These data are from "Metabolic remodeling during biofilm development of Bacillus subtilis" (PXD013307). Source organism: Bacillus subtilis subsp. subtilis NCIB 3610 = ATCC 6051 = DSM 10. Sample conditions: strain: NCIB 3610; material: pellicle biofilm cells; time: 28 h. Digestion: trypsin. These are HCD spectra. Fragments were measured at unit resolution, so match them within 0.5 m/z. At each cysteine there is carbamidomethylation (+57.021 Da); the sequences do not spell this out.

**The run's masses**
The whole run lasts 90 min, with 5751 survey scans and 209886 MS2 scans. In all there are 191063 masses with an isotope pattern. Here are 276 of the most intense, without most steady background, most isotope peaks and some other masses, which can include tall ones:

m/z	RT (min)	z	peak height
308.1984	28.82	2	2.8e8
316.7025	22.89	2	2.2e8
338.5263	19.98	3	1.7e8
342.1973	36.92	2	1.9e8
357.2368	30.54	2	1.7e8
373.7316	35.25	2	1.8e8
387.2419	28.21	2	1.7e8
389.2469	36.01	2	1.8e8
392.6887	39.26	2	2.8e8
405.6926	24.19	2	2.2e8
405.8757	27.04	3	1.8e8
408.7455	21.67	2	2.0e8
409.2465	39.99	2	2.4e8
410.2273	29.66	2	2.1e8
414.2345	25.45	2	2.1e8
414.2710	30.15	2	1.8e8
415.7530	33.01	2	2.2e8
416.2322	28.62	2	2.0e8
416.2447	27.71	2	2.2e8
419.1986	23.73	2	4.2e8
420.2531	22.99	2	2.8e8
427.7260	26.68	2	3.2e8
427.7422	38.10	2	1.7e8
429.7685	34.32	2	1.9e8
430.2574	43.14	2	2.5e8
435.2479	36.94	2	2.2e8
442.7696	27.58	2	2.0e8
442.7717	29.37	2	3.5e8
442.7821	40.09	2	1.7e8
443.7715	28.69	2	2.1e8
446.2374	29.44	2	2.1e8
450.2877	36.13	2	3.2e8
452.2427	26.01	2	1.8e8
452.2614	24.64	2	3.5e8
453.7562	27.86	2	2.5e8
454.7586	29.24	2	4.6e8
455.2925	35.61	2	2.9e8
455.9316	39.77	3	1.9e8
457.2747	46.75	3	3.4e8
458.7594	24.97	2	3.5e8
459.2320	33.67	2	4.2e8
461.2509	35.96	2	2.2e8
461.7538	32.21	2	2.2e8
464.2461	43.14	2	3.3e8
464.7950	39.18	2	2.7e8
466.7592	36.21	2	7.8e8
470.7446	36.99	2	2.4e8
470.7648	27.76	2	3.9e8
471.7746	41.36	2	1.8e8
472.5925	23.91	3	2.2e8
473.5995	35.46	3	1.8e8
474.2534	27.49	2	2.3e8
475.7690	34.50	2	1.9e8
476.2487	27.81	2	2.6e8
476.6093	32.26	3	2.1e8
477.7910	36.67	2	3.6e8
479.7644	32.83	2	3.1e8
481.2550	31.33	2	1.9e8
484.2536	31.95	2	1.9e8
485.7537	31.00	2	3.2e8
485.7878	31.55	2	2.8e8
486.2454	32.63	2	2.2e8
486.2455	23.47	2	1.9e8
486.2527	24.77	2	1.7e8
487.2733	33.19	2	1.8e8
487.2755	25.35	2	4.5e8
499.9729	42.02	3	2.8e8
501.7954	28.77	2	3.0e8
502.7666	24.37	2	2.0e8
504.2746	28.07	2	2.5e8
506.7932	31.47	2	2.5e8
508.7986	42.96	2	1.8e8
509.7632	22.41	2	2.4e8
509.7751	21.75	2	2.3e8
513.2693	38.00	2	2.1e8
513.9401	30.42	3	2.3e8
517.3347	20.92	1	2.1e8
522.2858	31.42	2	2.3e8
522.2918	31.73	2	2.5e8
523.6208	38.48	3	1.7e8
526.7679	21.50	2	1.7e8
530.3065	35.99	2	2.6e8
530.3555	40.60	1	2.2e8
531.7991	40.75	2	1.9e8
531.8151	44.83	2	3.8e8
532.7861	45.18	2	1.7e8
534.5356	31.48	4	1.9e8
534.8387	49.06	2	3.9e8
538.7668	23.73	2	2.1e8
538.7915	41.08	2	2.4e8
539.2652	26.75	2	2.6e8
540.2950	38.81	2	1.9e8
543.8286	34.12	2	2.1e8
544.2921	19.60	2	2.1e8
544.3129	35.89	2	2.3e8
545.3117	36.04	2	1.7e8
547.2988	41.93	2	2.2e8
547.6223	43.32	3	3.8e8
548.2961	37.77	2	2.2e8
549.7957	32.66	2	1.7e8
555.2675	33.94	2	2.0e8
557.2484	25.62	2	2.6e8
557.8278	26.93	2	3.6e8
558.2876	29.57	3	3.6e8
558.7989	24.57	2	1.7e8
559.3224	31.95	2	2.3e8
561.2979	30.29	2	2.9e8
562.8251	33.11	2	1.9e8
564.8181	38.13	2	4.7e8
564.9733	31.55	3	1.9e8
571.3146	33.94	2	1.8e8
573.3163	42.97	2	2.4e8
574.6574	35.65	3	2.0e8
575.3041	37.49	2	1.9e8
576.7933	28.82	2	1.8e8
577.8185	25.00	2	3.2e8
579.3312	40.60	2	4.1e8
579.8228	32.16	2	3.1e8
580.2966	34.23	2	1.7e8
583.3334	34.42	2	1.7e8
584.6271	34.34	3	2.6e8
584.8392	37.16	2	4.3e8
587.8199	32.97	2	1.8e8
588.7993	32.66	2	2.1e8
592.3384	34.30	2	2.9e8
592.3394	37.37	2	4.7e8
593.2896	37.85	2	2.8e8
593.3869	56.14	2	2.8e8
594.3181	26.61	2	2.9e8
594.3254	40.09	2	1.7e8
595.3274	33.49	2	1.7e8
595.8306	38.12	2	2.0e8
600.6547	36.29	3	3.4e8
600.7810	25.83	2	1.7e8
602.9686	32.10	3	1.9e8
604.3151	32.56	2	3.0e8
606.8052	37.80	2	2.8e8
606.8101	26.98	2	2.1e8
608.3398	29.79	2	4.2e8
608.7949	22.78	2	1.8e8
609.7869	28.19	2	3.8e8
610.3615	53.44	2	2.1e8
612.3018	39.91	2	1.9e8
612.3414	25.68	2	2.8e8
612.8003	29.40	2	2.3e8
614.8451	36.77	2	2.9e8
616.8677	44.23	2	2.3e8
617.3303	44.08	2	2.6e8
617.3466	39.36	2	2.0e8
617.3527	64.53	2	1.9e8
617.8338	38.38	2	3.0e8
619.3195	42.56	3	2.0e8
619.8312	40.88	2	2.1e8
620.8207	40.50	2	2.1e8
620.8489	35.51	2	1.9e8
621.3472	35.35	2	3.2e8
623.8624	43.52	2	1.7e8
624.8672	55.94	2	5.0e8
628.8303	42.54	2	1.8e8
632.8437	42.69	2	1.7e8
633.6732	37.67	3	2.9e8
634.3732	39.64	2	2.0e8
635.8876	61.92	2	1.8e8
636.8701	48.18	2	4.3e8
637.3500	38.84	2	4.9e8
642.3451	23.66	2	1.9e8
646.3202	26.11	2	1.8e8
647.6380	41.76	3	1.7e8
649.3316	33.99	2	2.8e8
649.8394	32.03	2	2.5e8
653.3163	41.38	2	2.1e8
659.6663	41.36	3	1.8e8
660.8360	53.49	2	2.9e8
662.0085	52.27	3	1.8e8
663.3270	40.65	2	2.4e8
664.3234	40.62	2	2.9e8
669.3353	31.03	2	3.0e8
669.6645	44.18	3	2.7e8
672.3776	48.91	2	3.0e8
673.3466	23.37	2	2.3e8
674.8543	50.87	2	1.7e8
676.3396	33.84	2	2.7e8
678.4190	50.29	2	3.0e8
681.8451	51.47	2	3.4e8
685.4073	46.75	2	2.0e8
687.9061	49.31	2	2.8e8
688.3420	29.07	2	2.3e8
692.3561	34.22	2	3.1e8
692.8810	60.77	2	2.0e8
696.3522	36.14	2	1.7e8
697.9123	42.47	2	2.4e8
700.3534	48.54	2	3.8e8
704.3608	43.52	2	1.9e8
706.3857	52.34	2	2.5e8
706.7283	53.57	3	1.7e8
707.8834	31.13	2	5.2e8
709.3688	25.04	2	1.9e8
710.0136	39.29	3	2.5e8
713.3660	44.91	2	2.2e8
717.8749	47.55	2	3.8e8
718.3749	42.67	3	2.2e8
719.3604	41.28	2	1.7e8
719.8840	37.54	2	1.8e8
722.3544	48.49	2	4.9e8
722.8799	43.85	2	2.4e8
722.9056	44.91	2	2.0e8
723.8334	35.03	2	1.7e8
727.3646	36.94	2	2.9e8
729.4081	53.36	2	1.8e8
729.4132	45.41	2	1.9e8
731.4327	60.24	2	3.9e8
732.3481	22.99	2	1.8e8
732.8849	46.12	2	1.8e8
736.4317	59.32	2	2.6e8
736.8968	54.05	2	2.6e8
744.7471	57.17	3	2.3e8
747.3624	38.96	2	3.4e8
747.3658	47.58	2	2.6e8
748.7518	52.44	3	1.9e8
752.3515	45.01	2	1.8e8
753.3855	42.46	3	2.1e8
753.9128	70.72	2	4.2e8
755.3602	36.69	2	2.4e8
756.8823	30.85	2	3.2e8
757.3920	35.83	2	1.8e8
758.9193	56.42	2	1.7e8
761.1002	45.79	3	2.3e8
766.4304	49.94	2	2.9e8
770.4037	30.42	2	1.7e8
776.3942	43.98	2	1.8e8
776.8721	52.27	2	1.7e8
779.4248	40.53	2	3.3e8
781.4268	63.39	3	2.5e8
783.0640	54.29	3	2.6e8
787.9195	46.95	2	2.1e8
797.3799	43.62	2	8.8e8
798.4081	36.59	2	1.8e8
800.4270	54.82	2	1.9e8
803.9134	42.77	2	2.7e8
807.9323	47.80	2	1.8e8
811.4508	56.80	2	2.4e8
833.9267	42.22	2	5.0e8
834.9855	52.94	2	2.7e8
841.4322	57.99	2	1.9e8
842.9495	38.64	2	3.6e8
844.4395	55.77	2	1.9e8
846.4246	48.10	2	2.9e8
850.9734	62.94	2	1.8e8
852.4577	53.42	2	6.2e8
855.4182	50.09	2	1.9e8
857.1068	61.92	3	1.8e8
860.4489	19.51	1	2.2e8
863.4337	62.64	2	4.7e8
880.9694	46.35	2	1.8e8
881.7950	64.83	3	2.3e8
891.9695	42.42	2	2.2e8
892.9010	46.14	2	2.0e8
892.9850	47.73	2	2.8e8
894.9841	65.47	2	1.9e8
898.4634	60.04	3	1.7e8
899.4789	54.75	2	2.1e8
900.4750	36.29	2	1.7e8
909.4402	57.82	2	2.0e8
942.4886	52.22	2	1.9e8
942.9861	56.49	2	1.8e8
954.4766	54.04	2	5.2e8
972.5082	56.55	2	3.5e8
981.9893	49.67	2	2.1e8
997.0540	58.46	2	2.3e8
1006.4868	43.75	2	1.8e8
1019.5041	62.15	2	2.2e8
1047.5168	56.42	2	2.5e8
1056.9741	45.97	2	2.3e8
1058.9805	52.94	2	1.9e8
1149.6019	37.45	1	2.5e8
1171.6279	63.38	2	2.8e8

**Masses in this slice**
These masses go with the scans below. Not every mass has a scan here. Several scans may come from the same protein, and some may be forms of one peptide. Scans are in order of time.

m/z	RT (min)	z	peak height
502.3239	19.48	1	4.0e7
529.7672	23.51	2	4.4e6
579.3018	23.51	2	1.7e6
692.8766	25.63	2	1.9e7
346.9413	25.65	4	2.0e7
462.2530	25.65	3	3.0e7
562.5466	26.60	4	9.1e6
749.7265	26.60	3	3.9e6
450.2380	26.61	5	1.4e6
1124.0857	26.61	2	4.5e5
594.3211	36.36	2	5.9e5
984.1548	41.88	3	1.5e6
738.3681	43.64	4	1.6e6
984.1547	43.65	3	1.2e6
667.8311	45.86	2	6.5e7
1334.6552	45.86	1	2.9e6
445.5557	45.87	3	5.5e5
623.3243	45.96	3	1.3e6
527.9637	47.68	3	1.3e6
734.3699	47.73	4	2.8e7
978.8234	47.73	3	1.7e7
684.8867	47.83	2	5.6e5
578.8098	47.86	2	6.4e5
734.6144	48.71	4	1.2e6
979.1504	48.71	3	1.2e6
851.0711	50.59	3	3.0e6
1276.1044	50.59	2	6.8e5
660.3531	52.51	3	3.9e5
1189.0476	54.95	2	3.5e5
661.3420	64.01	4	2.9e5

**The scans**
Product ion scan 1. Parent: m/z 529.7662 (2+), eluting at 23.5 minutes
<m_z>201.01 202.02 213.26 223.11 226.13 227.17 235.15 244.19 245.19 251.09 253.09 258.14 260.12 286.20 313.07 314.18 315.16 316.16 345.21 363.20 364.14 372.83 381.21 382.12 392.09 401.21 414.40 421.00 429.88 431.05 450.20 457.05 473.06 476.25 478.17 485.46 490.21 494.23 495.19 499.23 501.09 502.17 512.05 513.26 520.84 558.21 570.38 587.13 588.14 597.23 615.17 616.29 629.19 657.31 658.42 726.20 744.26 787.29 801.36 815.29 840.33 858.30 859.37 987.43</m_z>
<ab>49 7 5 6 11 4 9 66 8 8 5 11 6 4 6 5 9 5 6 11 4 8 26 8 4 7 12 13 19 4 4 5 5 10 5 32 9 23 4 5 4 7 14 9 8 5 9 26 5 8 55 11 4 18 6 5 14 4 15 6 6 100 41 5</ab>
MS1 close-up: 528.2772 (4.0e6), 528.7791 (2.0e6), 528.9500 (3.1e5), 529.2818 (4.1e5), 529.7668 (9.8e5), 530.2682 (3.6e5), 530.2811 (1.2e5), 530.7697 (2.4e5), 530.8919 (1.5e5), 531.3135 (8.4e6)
Leading candidate: AEGGSYLHPK
Certainty: 0.99
Annotated peaks: b2 201.01, y2-18 226.13, y2 244.19, b3 258.14, b4 315.16, y3-18 363.20, y6^2+ 372.83, y3 381.21, y3 M+1 382.12, y7^2+ 401.21, y8^2+ 429.88, y4-18 476.25, y9-18^2+ 485.46, y4 494.23, y4 M+1 495.19, p-18^2+ 520.84, y5 657.31, y5 M+1 658.42, y6 744.26, a8 787.29, y7 801.36, b8 815.29, y8-18 840.33, y8 858.30, y8 M+1 859.37, y9 987.43

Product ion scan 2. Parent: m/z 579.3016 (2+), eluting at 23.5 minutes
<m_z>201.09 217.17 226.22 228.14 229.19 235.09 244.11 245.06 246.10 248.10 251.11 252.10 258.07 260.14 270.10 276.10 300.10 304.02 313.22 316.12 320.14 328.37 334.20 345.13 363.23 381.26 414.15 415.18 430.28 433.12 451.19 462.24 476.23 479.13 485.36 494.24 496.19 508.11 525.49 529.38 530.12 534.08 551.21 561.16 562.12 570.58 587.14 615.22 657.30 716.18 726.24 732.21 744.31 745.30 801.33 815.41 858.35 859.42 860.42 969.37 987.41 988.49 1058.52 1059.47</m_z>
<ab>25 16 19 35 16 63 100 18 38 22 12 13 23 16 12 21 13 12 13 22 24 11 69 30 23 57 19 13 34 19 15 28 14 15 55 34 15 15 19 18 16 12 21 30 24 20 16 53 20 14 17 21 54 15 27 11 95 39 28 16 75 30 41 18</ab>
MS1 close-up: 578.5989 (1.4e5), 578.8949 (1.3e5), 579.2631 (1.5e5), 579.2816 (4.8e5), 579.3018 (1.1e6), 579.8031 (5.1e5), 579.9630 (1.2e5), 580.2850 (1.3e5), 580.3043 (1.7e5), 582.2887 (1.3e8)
Against scan 1, the neutral mass is about 99.07 Da heavier. The two peak together, so the shorter may have broken off the longer in the ion source. Shared peaks include scan 1's y2, y3, y4, y5, y6, y7, y8 and y9. Moved by the same mass: scan 1's b2 to 300.10 (b3 here), b4 to 414.15 (b5 here).
Leading candidate: VAEGGSYLHPK
Certainty: 0.99
Annotated peaks: y2 244.11, b3 300.10, y3-18 363.23, y3 381.26, b5 414.15, y4-18 476.23, y4 494.24, y5 657.30, y6 744.31, y6 M+1 745.30, y7 801.33, y8 858.35, y8 M+1 859.42, y9-18 969.37, y9 987.41, y9 M+1 988.49, y10 1058.52, y10 M+1 1059.47

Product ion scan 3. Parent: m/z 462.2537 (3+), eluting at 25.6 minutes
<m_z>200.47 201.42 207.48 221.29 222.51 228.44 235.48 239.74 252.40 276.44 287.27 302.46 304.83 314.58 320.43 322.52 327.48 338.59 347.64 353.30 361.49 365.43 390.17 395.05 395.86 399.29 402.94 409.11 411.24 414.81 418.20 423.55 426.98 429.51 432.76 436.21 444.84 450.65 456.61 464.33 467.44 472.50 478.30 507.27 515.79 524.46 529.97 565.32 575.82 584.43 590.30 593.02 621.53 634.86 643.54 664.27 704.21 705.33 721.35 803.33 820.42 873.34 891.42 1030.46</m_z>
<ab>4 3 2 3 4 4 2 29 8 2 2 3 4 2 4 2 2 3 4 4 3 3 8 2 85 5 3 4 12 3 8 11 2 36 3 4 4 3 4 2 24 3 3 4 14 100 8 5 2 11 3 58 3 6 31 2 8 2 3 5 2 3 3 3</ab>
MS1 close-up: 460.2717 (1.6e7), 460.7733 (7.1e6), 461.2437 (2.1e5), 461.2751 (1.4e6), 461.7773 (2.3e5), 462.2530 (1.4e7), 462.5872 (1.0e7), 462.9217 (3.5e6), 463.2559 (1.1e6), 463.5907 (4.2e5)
Leading candidate: VTHNLVNEFRR
Certainty: 0.99
Annotated peaks: y3^2+ 239.74, y9^3+ 395.86, y10^3+ 429.51, y7^2+ 467.44, y3 478.30, y8^2+ 524.46, b5 565.32, y9^2+ 593.02, y10^2+ 643.54, b6 664.27, y5-17 704.21, y5-17 M+1 705.33, y5 721.35, y6 820.42

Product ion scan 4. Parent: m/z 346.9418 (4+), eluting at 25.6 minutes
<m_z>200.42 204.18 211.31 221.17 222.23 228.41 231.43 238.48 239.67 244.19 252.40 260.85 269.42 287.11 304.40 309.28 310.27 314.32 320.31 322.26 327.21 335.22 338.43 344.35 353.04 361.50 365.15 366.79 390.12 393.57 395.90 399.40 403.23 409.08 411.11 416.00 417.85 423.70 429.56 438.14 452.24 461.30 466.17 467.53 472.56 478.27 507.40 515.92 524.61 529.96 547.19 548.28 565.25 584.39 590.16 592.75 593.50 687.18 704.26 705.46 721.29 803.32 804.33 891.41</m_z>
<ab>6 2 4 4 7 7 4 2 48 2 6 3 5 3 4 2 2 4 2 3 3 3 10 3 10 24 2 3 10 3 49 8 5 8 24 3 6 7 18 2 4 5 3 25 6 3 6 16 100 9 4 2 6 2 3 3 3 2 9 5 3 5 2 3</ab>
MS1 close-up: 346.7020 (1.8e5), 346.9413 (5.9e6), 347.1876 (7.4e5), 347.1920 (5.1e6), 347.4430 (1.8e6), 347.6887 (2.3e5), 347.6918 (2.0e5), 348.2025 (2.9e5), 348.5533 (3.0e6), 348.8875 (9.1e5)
The same neutral mass as scan 3, in a different charge state and at about the same time. The peaks in common include that scan's b5, y3, y3^2+, y5, y7^2+, y8^2+, y9^3+ and y10^3+.
Leading candidate: VTHNLVNEFRR
Certainty: 0.99
Annotated peaks: y3^2+ 239.67, b3 338.43, y5^2+ 361.50, b7^2+ or y9-17^3+ 390.12, y9^3+ 395.90, y6^2+ 411.11, y10^3+ 429.56, b4 452.24, y7^2+ 467.53, y3 478.27, y8^2+ 524.61, b5 565.25, y5-17 704.26, y5 721.29

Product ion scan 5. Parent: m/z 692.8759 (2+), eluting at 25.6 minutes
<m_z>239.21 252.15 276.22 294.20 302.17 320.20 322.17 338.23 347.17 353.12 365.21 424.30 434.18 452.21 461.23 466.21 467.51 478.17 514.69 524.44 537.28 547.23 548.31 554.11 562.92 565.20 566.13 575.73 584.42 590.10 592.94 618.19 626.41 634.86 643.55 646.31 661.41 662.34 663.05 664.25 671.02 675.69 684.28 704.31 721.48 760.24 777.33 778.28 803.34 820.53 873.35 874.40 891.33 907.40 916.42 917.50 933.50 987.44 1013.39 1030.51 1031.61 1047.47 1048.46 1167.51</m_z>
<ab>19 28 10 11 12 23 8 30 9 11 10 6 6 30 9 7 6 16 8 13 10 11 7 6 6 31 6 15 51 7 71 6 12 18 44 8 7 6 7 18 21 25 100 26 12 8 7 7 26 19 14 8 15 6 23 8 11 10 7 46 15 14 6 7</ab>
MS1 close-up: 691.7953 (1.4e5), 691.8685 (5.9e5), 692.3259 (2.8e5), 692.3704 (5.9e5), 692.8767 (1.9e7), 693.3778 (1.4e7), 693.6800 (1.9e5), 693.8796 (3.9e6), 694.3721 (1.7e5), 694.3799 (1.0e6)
The same neutral mass as scan 4, at another charge and at about the same time. The peaks in common include scan 4's b3, b4, b5, y3 and y8^2+.
Leading candidate: VTHNLVNEFRR
Certainty: 0.99
Annotated peaks: b3-18 320.20, b3 338.23, b4-18 434.18, b4 452.21, y3-17 461.23, y3 478.17, y8^2+ 524.44, b5-18 547.23, b5 565.20, b5 M+1 566.13, y9^2+ 592.94, y10^2+ 643.55, b6-18 646.31, b6 664.25, b7-18 760.24, y6-17 803.34, b8 907.40, y7-17 916.42, y7-17 M+1 917.50, y7 933.50, y8 1047.47, y8 M+1 1048.46, y9-17 1167.51

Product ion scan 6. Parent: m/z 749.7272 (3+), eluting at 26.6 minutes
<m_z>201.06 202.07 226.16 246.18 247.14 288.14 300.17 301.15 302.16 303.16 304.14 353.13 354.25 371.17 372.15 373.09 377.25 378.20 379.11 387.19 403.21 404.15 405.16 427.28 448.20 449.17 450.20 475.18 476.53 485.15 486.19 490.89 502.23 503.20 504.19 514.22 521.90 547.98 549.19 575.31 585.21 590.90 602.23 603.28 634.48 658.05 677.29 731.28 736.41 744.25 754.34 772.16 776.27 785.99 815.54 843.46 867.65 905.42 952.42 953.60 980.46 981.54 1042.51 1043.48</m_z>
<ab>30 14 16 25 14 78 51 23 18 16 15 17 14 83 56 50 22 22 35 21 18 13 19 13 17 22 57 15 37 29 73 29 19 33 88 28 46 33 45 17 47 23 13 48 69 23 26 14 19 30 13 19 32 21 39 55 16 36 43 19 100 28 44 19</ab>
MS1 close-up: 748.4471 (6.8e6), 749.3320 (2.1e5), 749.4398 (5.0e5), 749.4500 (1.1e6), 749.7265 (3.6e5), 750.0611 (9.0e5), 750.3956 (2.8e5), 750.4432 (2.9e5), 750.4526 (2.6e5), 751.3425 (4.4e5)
Leading candidate: RLATSGVSAHPQHEVYPEIR
Certainty: 0.99
Annotated peaks: y2 288.14, b10^2+ 490.89, y4 514.22, y8^2+ or y13^3+ 521.90, b12^2+ 603.28, y10^2+ 634.48, y5 677.29, b14^2+ 736.41, b8-18 754.34, y6 776.27, b15^2+ 785.99, b9 843.46, b16^2+ 867.65, y7 905.42, b10 or b18^2+ 980.46, y8 1042.51, y8 M+1 1043.48

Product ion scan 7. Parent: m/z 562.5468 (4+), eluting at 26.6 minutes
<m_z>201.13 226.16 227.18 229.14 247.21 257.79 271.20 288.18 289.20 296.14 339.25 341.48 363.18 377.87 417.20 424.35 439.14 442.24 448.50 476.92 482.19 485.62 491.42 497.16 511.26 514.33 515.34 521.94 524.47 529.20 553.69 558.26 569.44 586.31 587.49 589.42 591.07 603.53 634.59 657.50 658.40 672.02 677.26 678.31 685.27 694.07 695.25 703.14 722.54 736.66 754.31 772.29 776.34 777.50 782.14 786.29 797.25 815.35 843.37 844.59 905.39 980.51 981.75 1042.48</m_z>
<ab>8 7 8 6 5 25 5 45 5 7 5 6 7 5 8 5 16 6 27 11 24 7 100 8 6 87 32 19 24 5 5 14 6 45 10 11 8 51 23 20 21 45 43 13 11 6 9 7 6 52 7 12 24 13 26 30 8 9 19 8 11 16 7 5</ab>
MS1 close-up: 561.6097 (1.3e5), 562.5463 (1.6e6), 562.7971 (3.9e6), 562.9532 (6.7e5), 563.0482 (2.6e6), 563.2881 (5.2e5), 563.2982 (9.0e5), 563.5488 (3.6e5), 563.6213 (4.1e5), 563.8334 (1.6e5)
Same neutral mass as scan 6, at another charge and at about the same time. The peaks in common include scan 6's b15^2+, y2, y4, y5, y6, y7, y8 and y10^2+.
Leading candidate: RLATSGVSAHPQHEVYPEIR
Certainty: 0.99
Annotated peaks: y4^2+ 257.79, y2-17 271.20, y2 288.18, y5^2+ 339.25, y3 417.20, b4-18 424.35, b4 442.24, b13^3+ 448.50, y4-17 497.16, b5-18 511.26, y4 514.33, y4 M+1 515.34, y8^2+ or y13^3+ 521.94, b15^3+ 524.47, b5 529.20, b6 586.31, b6 M+1 587.49, b12^2+ 603.53, y10^2+ 634.59, b13^2+ 672.02, y5 677.26, y5 M+1 678.31, b7 685.27, y11^2+ 703.14, b14^2+ 736.66, b8-18 754.31, b8 772.29, y6 776.34, y6 M+1 777.50, y13^2+ 782.14, b15^2+ 786.29, a9 815.35, b9 843.37, y7 905.39, b10 or b18^2+ 980.51, y8 1042.48

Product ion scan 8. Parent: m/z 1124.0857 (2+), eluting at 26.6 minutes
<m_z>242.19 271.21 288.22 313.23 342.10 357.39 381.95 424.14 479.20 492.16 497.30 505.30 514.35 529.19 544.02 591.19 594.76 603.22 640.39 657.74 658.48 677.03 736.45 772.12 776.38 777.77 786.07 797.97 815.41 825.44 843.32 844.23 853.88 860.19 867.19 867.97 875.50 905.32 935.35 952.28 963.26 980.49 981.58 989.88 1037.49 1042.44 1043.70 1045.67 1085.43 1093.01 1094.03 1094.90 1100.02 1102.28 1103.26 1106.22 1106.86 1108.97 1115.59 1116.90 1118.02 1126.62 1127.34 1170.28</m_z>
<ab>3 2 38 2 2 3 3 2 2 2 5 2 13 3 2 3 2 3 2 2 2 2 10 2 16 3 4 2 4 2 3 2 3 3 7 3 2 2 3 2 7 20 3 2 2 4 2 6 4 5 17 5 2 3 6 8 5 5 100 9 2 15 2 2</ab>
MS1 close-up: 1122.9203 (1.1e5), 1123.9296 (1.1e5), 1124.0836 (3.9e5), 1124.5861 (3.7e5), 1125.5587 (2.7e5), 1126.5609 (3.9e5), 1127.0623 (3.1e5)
Same neutral mass as scan 7, in a different charge state and at about the same time. Recurring here: that scan's b5, b9, b14^2+, y2, y4, y6 and y8.
Leading candidate: RLATSGVSAHPQHEVYPEIR
Certainty: 0.99
Annotated peaks: a2 242.19, y2 288.22, y4-17 497.30, y4 514.35, b5 529.19, b14^2+ 736.45, y6 776.38, a9 815.41, b9-18 825.44, b9 843.32, b9 M+1 844.23, b10 980.49, b10 M+1 981.58, y8 1042.44

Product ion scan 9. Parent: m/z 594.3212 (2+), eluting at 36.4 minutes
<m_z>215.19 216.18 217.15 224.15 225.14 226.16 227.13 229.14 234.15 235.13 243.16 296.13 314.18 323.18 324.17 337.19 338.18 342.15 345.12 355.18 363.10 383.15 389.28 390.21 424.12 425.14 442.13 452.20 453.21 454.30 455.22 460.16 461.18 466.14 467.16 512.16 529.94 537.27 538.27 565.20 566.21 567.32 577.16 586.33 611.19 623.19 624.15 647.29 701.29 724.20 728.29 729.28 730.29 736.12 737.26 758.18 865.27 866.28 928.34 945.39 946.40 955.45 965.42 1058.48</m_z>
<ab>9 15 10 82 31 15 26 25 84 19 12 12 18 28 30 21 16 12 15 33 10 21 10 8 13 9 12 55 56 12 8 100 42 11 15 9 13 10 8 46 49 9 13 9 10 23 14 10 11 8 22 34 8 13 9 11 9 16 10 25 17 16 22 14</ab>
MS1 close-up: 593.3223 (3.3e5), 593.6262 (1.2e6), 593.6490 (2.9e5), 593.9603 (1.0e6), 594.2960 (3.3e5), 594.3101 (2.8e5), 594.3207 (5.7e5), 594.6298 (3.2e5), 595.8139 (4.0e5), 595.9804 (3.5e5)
Leading candidate: QLVE(-h2o)LYPESK
Certainty: 0.75
Could also be: QLVELYPES(-h2o)K (0.05); anything else (0.20)
The site of the modification is ambiguous.
Annotated peaks, assuming the first: b2-18 224.15, y2 234.15, b3-18 323.18, b3-17 324.17, y3-18 345.12, y3 363.10, y7^2+ or a4 424.12, y4-18 442.13, b4 452.20, y4 460.16, y4 M+1 461.18, a5 537.27, b5 565.20, y5 623.19, b6 728.29, y8 946.40

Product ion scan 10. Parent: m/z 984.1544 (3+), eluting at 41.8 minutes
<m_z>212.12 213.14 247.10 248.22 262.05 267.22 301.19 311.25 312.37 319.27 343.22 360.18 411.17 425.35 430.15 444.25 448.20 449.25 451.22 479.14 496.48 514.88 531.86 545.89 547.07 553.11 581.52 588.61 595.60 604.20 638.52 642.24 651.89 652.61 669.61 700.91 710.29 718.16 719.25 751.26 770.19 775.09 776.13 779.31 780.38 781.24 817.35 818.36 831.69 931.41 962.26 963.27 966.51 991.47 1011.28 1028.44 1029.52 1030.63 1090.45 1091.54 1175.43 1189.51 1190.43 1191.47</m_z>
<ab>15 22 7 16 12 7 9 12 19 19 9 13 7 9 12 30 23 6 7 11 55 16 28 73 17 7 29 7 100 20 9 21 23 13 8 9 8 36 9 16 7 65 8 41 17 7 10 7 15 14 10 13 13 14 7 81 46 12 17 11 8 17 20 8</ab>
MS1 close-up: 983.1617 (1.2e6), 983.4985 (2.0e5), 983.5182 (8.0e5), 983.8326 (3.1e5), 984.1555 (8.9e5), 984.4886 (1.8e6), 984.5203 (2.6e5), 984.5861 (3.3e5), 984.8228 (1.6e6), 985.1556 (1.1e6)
Leading candidate: IVEHYHPDVVIMDINM(ox)PNVNGVEATK
Certainty: 0.95
Annotated peaks: b2 213.14, y2 248.22, y3-18 301.19, y4-18 430.15, y4 448.20, y4 M+1 449.25, a4 451.22, b4 479.14, b8^2+ 496.48, y10^2+ 514.88, b9^2+ 545.89, b10^2+ 595.60, y6 604.20, b5 642.24, b11^2+ 651.89, y7 718.16, y7 M+1 719.25, b13^2+ 775.09, b6 779.31, b6 M+1 780.38, y8 817.35, b14^2+ 831.69, y9 931.41, b8 991.47, y10 1028.44, y10 M+1 1029.52, b9 1090.45, b9 M+1 1091.54, y11 1175.43, b10 1189.51

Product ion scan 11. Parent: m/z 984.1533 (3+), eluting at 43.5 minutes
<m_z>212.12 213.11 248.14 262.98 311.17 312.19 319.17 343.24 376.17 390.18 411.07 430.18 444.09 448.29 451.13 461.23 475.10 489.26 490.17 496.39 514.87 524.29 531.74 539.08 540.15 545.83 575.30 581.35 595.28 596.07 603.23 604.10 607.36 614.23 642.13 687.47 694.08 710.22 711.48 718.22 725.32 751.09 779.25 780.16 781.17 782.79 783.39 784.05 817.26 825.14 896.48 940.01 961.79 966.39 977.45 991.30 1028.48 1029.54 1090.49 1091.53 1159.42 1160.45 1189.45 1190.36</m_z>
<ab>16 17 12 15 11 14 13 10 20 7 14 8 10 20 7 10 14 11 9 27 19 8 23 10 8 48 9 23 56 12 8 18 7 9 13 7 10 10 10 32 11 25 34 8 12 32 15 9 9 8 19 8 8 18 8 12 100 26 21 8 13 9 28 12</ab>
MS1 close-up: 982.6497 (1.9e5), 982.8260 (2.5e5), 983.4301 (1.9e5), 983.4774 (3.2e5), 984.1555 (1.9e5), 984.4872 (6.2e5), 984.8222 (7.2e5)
The same precursor as scan 10, but 2 min later. A modification may sit on another residue here, which would move the fragments between the two sites. Shared peaks include scan 10's b10^2+, y2, y4, y6, y7, y8, y10 and y10^2+.
Leading candidate: IVEHYHPDVVIM(ox)DINMPNVNGVEATK
Certainty: 0.99
Annotated peaks: b2 213.11, y2 248.14, y3 319.17, b6^2+ 390.18, y4-18 430.18, y4 448.29, a4 451.13, b4-18 461.23, b8^2+ 496.39, y10^2+ 514.87, b9^2+ 545.83, b10^2+ 595.28, y6 604.10, a5 614.23, b5 642.13, y13^2+ 694.08, y7 718.22, b12^2+ 725.32, b6 779.25, b6 M+1 780.16, b13^2+ 782.79, y8 817.26, b15^2+ 896.48, b16^2+ 961.79, b8 991.30, y10 1028.48, y10 M+1 1029.54, b9 1090.49, b9 M+1 1091.53, y11 1159.42, y11 M+1 1160.45, b10 1189.45, b10 M+1 1190.36

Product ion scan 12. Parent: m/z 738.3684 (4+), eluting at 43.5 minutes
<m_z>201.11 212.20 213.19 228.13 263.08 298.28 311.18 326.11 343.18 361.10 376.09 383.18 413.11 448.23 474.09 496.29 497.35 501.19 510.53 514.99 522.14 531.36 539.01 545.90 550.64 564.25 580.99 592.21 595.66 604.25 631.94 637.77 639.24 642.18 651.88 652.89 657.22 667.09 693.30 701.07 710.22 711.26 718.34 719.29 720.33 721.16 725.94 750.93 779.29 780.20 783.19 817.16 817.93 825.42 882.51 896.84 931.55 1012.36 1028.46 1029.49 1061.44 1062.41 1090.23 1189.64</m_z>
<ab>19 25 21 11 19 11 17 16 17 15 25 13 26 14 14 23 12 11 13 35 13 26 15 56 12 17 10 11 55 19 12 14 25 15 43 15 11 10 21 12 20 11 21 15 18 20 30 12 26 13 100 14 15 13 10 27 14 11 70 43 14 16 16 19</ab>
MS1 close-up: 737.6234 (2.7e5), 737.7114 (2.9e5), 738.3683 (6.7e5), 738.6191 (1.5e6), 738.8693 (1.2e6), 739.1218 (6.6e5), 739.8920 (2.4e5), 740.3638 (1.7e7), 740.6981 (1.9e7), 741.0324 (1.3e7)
The same neutral mass as scan 10, in a different charge state, but 2 min later. A modification may sit on another residue here, which would move the fragments between the two sites. Recurring here: that scan's b10, b10^2+, b11^2+, y4, y6, y7, y10 and y10^2+.
Leading candidate: IVEHYHPDVVIM(ox)DINMPNVNGVEATK
Certainty: 0.85
Could also be: IVEHYHPDVVIMDINM(ox)PNVNGVEATK (0.15)
The site of the modification is ambiguous.
Annotated peaks, assuming the first: y4 448.23, b8^2+ 496.29, y10^2+ 514.99, b9^2+ 545.90, b10^2+ 595.66, y6 604.25, b5 642.18, b11^2+ 651.88, y7 718.34, b6 779.29, b6 M+1 780.20, b13^2+ or b20^3+ 783.19, y10 1028.46, y10 M+1 1029.49, b10 1189.64

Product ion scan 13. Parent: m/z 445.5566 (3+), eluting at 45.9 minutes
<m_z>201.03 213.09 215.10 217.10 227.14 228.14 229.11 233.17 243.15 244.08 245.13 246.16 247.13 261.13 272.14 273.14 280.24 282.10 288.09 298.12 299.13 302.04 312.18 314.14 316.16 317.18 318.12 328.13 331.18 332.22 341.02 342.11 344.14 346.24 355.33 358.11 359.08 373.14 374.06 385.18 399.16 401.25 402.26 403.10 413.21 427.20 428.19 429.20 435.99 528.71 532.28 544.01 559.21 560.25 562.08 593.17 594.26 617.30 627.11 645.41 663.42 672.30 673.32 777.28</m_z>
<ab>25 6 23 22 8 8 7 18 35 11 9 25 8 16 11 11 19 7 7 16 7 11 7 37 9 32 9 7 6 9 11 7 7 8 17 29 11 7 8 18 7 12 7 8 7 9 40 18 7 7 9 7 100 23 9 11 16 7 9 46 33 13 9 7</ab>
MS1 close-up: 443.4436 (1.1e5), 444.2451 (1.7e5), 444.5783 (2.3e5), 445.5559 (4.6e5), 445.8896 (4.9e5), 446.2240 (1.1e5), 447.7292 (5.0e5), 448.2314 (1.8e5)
Leading candidate: EMDADTLIEAVK
Certainty: 0.99
Annotated peaks: b2-18 243.15, y2 246.16, b2 261.13, y3 317.18, b6^2+ 332.22, b3-18 358.11, y5 559.21, y5 M+1 560.25, b5 562.08, b6 663.42, y6 672.30

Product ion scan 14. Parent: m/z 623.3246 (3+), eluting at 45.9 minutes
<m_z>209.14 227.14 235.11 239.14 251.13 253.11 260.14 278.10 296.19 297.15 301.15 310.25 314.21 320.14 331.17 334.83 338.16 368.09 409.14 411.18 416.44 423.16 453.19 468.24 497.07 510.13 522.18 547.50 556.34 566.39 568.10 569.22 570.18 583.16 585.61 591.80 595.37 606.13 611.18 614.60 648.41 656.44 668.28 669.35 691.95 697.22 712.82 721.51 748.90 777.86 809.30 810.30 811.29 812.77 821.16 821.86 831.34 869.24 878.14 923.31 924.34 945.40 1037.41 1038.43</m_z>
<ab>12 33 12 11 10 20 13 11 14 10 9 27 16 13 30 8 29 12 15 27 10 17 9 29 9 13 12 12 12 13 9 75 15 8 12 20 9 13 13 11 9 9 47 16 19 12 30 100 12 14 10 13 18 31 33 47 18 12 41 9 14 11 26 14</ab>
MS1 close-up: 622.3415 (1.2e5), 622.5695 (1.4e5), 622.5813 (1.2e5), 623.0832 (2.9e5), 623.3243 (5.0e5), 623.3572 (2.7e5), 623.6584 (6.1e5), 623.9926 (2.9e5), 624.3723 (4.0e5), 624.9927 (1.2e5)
Leading candidate: ILSIHDDENYVTHALK
Certainty: 0.99
Annotated peaks: b2-18 209.14, b2 227.14, y2 260.14, y3 331.17, y6^2+ 334.83, b8-18^2+ 453.19, y4 468.24, y5 569.22, y5 M+1 570.18, y10^2+ 595.37, y6 668.28, y6 M+1 669.35, b12-18^2+ 691.95, y12^2+ 721.51, y13^2+ 777.86, y14^2+ 821.86, y7 831.34, y15^2+ 878.14, b8 923.31, y8 945.40, b9 1037.41, b9 M+1 1038.43

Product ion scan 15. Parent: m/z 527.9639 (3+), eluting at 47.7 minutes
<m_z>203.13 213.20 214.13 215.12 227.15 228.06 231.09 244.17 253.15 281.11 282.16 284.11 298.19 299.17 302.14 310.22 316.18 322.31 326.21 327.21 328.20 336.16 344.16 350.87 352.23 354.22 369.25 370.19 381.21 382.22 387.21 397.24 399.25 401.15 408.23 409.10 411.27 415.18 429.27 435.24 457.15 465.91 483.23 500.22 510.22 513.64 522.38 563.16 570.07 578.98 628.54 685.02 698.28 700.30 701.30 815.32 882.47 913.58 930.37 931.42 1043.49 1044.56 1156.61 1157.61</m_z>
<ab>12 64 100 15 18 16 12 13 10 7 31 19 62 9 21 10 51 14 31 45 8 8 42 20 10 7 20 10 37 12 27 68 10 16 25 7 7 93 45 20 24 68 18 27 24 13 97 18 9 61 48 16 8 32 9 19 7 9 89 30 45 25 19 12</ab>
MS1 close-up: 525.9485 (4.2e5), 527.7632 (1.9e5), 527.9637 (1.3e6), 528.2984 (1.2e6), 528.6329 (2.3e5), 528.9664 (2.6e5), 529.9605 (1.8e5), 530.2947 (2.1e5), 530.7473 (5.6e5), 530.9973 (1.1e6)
Leading candidate: VNIVIIDDHQLFR
Certainty: 0.99
Annotated peaks: b2 214.13, y4^2+ 282.16, b3-17 310.22, b3 327.21, y5^2+ 350.87, y6-18^2+ 399.25, b4-18 or y6^2+ 408.23, y3 435.24, y7^2+ 465.91, b9^2+ 510.22, y4 563.16, y9^2+ 578.98, y10^2+ 628.54, y11^2+ 685.02, y5 700.30, y5 M+1 701.30, y6 815.32, b8 882.47, y7 930.37, y7 M+1 931.42, y8 1043.49, y8 M+1 1044.56, y9 1156.61, y9 M+1 1157.61

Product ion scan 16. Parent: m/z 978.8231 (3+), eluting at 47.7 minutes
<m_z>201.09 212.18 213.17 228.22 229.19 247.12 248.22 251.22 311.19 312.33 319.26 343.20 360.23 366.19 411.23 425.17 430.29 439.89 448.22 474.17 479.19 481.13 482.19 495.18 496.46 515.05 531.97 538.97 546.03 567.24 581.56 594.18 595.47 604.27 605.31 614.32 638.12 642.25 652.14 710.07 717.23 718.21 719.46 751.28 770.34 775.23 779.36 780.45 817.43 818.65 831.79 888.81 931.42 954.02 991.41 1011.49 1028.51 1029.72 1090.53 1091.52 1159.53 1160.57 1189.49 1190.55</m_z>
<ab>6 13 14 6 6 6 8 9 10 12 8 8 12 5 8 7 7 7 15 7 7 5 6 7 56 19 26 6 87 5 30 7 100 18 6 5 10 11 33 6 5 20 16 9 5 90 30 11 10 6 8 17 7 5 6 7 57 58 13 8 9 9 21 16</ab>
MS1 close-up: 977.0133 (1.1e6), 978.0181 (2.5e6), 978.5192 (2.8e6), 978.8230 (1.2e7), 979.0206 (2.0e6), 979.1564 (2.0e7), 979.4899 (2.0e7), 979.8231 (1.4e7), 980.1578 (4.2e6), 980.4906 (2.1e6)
Compared with scan 11, the neutral mass is about 15.99 Da lighter. Recurring here: that scan's y2, y3, y4, y6, y7, y8, y10 and y11. Shifted by that mass, divided by the ion's charge: that scan's b13^2+ to 775.23, b15^2+ to 888.81, b16^2+ to 954.02.
Leading candidate: IVEHYHPDVVIMDINMPNVNGVEATK
Certainty: 0.99
Annotated peaks: b2 213.17, y2 248.22, y3 319.26, y4-18 430.29, y4 448.22, b4 479.19, b8^2+ 496.46, b9^2+ 546.03, b10^2+ 595.47, y6 604.27, y6 M+1 605.31, a5 614.32, b5 642.25, b11^2+ 652.14, y7 718.21, y14^2+ or a6 751.28, b13^2+ 775.23, b6 779.36, b6 M+1 780.45, y8 817.43, b14^2+ 831.79, b15^2+ 888.81, y9 931.42, b16^2+ 954.02, b8 991.41, y10-17 1011.49, y10 1028.51, y19^2+ 1029.72, b9 1090.53, b9 M+1 1091.52, y11 1159.53, b10 1189.49, b10 M+1 1190.55

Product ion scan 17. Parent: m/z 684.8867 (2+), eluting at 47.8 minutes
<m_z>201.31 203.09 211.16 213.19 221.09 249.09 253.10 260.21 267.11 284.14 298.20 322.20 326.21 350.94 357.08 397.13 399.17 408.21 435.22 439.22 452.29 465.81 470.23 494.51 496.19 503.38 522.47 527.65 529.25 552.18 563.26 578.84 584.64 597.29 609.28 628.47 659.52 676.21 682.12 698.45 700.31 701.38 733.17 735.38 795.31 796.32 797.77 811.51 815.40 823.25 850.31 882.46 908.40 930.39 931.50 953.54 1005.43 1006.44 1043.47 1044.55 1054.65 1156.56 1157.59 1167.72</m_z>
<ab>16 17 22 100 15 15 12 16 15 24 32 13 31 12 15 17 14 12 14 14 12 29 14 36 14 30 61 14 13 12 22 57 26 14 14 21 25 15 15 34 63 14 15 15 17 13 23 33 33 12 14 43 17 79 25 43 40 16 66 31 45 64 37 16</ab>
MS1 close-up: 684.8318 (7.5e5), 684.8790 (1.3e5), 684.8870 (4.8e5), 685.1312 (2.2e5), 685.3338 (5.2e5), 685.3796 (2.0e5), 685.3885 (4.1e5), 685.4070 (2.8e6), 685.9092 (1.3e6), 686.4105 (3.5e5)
Relative to scan 15, the neutral mass is about 213.11 Da lighter. The peaks in common include scan 15's y5^2+, y6, y7, y7^2+, y8, y9, y9^2+ and y10^2+.
Leading candidate: IVIIDDHQLFR
Certainty: 0.99
Annotated peaks: b2 213.19, a3 298.20, y2 322.20, b3 326.21, y5^2+ 350.94, y6^2+ 408.21, y3 435.22, b4 439.22, y7^2+ 465.81, y8^2+ 522.47, y4 563.26, y9^2+ 578.84, y10^2+ 628.47, y5 700.31, y5 M+1 701.38, y6 815.40, y7 930.39, y7 M+1 931.50, y8 1043.47, y8 M+1 1044.55, y9 1156.56, y9 M+1 1157.59

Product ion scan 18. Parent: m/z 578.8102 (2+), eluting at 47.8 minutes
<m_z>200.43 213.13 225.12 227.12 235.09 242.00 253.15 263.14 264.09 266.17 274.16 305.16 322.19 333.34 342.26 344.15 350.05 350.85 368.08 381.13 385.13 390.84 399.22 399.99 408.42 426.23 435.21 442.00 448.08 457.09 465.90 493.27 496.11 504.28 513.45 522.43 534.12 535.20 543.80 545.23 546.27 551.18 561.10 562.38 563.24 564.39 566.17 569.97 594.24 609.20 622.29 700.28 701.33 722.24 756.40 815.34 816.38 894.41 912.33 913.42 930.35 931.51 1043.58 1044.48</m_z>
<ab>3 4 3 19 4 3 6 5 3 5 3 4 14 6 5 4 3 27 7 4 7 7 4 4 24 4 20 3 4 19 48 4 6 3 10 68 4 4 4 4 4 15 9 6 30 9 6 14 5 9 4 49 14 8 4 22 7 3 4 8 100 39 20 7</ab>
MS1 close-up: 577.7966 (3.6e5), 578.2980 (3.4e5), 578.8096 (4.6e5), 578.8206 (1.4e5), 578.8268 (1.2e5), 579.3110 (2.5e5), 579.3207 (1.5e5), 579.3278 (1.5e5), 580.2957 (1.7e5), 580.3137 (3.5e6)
Against scan 17, the neutral mass is about 212.15 Da lighter. The two peak together, so the shorter may have broken off the longer in the ion source. Recurring here: that scan's y5, y5^2+, y6, y6^2+, y7, y7^2+, y8 and y8^2+. Shifted by that mass: scan 17's b4 to 227.12 (b2 here).
Leading candidate: IIDDHQLFR
Certainty: 0.99
Annotated peaks: b2 227.12, y2-17 305.16, y2 322.19, y5^2+ 350.85, y6^2+ 408.42, y3 435.21, b4 457.09, y7^2+ 465.90, y8^2+ 522.43, y4-18 545.23, y4-17 546.27, y4 563.24, y4 M+1 564.39, a5 566.17, p-18^2+ 569.97, b5 594.24, y5 700.28, y5 M+1 701.33, b6 722.24, y6 815.34, y6 M+1 816.38, y7-18 912.33, y7-17 913.42, y7 930.35, y7 M+1 931.51, y8 1043.58, y8 M+1 1044.48

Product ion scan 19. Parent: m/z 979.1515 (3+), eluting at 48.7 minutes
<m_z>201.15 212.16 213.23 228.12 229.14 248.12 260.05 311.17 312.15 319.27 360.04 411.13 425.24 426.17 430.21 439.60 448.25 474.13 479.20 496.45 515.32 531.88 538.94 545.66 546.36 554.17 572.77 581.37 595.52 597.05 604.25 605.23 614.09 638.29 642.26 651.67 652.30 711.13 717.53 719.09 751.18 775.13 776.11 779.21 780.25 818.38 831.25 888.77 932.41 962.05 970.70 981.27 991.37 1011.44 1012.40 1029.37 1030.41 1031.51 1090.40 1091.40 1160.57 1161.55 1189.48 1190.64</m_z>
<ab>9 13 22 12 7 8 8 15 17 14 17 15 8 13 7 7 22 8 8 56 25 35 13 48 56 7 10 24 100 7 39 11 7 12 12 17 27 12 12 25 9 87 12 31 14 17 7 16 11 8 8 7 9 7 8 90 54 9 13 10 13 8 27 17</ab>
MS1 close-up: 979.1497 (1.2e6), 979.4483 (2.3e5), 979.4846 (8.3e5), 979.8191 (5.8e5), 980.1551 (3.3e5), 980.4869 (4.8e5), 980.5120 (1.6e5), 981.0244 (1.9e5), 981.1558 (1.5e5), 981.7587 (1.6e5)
Relative to scan 16, the neutral mass is about 0.99 Da heavier. The peaks in common include scan 16's b10^2+, b11^2+, b13^2+, b15^2+, y2, y3, y4 and y6.
Leading candidate: IVEHYHPDVVIMDINMPNVN(deam)GVEATK
Certainty: 0.98
Annotated peaks: b2 213.23, y2 248.12, y3 319.27, y4-18 430.21, y4 448.25, b4 479.20, b8^2+ 496.45, y10^2+ 515.32, b9^2+ 545.66, b10^2+ 595.52, y6 604.25, y6 M+1 605.23, b5 642.26, b11^2+ 651.67, b12^2+ 717.53, y7 719.09, b13^2+ 775.13, b6 779.21, b6 M+1 780.25, y8 818.38, b14^2+ 831.25, b15^2+ 888.77, y9 932.41, b8 991.37, y10-18 1011.44, y10-17 1012.40, y10 1029.37, b9 1090.40, b9 M+1 1091.40, y11 1160.57, y11 M+1 1161.55, b10 1189.48, b10 M+1 1190.64

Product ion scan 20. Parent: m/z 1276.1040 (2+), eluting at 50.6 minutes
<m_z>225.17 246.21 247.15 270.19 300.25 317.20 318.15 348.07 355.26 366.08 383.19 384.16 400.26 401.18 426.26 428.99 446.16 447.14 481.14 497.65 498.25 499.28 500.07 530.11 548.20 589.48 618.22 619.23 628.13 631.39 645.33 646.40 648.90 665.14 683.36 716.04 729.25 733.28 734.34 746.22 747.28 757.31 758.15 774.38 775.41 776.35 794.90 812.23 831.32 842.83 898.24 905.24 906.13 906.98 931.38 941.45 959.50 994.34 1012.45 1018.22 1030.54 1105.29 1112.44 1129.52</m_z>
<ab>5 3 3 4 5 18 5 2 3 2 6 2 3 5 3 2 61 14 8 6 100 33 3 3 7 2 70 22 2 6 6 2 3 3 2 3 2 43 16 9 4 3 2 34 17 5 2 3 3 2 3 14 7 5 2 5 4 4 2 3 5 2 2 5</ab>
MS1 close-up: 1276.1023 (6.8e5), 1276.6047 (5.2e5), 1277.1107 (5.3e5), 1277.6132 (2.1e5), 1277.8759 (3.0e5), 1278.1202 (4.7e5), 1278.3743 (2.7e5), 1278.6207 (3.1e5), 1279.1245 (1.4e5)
Leading candidate: RILDFEPTFEVVAEGDDGDEAAR
Certainty: 0.99
Annotated peaks: y2 246.21, b2 270.19, y3 317.20, a3 355.26, b3 383.19, b3 M+1 384.16, y4 446.16, y4 M+1 447.14, b4-17 481.14, b4 498.25, b4 M+1 499.28, y6 618.22, y6 M+1 619.23, b5 645.33, b5 M+1 646.40, y7 733.28, y7 M+1 734.34, b6-17 757.31, b6 774.38, b6 M+1 775.41, y8-17 831.32, y9 905.24, y9 M+1 906.13

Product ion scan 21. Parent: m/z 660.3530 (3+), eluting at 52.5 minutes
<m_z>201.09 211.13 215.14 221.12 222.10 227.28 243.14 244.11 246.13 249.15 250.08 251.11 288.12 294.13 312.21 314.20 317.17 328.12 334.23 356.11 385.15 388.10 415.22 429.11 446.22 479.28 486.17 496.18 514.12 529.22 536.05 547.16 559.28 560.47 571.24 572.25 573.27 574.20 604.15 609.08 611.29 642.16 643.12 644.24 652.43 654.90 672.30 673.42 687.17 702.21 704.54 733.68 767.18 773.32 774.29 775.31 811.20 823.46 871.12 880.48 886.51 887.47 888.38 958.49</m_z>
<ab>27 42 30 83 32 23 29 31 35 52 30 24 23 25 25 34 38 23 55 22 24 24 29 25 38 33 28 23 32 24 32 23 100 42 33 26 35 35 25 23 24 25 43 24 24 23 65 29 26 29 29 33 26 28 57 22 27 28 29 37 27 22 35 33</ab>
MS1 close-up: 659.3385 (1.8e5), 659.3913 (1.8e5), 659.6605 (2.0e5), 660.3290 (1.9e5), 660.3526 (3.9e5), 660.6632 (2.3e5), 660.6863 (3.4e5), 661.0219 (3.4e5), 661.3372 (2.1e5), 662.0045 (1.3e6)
Leading candidate: unassigned

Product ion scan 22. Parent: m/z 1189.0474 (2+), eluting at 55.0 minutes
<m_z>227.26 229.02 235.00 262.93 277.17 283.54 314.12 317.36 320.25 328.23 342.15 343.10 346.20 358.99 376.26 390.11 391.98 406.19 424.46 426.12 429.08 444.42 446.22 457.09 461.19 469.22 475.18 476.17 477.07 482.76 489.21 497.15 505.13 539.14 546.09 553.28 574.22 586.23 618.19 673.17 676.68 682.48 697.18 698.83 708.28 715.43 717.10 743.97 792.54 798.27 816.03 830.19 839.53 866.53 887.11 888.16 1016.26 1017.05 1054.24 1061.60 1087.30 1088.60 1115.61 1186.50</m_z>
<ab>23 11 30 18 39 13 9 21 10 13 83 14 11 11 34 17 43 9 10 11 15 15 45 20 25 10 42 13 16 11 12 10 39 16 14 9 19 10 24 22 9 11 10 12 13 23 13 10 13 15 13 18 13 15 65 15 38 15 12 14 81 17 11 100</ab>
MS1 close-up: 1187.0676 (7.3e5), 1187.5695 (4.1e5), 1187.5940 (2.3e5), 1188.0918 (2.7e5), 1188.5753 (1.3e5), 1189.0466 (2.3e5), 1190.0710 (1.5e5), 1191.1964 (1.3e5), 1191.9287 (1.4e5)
Leading candidate: no peptide assigned

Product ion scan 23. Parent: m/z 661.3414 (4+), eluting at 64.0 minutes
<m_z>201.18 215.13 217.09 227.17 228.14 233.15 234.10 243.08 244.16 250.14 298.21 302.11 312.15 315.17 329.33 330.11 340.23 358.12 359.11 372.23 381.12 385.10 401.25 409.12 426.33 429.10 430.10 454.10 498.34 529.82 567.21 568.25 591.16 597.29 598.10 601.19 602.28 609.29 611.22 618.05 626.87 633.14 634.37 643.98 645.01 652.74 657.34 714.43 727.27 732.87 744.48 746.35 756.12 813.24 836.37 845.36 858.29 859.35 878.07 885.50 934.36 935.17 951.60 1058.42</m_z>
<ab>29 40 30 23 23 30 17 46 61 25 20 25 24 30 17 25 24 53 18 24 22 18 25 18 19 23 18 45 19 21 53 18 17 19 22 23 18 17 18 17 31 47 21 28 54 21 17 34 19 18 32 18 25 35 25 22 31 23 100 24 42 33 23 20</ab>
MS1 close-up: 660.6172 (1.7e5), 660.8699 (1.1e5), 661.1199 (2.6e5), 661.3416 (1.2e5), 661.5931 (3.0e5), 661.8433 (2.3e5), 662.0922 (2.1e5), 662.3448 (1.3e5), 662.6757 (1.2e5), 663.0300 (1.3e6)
Compared with scan 2, the neutral mass is about 1484.75 Da heavier. The peaks in common include scan 2's y2, y3, y5, y6, y8 and y10.
Leading candidate: EMDADTLIEAVK(but)VVAEGGSYLHPK
Certainty: 0.70
Could also be: anything else (0.30)
Annotated peaks: y2-17 227.17, a2 233.15, b2-18 243.08, y2 244.16, y5^2+ 329.33, b3-18 358.12, b3-18 M+1 359.11, y3 381.12, y7^2+ 401.25, b4-18 429.10, y10^2+ 529.82, y5 657.34, y6 744.48, y15^2+ 813.24, y8 858.29, y17^2+ 934.36, y10 1058.42

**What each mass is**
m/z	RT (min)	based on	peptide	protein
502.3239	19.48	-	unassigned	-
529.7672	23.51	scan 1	AEGGSYLHPK	degU
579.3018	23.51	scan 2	VAEGGSYLHPK	degU
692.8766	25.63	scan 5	VTHNLVNEFRR	degU
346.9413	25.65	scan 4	VTHNLVNEFRR	degU
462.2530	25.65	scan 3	VTHNLVNEFRR	degU
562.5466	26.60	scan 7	RLATSGVSAHPQHEVYPEIR	degU
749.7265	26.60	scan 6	RLATSGVSAHPQHEVYPEIR	degU
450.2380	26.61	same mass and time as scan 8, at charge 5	RLATSGVSAHPQHEVYPEIR	degU
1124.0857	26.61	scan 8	RLATSGVSAHPQHEVYPEIR	degU
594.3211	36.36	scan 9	QLVE(-h2o)LYPESK (uncertain)	degU, if the peptide is right
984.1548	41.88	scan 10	IVEHYHPDVVIMDINM(ox)PNVNGVEATK	degU
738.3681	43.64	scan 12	IVEHYHPDVVIM(ox)DINMPNVNGVEATK (site uncertain)	degU
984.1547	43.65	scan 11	IVEHYHPDVVIM(ox)DINMPNVNGVEATK	degU
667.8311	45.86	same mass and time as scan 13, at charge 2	EMDADTLIEAVK	degU
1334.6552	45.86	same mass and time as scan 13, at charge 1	EMDADTLIEAVK	degU
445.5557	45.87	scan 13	EMDADTLIEAVK	degU
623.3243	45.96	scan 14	ILSIHDDENYVTHALK	degU
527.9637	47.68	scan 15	VNIVIIDDHQLFR	degU
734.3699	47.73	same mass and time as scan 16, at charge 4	IVEHYHPDVVIMDINMPNVNGVEATK	degU
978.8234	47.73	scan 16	IVEHYHPDVVIMDINMPNVNGVEATK	degU
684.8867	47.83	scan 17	IVIIDDHQLFR	degU
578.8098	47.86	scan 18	IIDDHQLFR	degU
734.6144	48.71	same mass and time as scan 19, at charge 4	IVEHYHPDVVIMDINMPNVN(deam)GVEATK	degU
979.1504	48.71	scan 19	IVEHYHPDVVIMDINMPNVN(deam)GVEATK	degU
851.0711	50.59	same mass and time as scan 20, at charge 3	RILDFEPTFEVVAEGDDGDEAAR	degU
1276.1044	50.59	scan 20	RILDFEPTFEVVAEGDDGDEAAR	degU
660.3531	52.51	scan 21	unassigned	-
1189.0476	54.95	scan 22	unassigned	-
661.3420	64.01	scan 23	EMDADTLIEAVK(but)VVAEGGSYLHPK (uncertain)	degU, if the peptide is right

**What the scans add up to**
- Scans 1, 2, 3, 4, 5, 6, 7, 8, 10, 11, 12, 13, 14, 15, 16, 17, 18, 19 and 20: 11 peptides of Transcriptional regulatory protein DegU (degU, P13800). These scans cover residues 4-16, 21-69, 82-97, 107-118 and 120-160 of its 229 residues. Scans 9 and 23 may belong here too.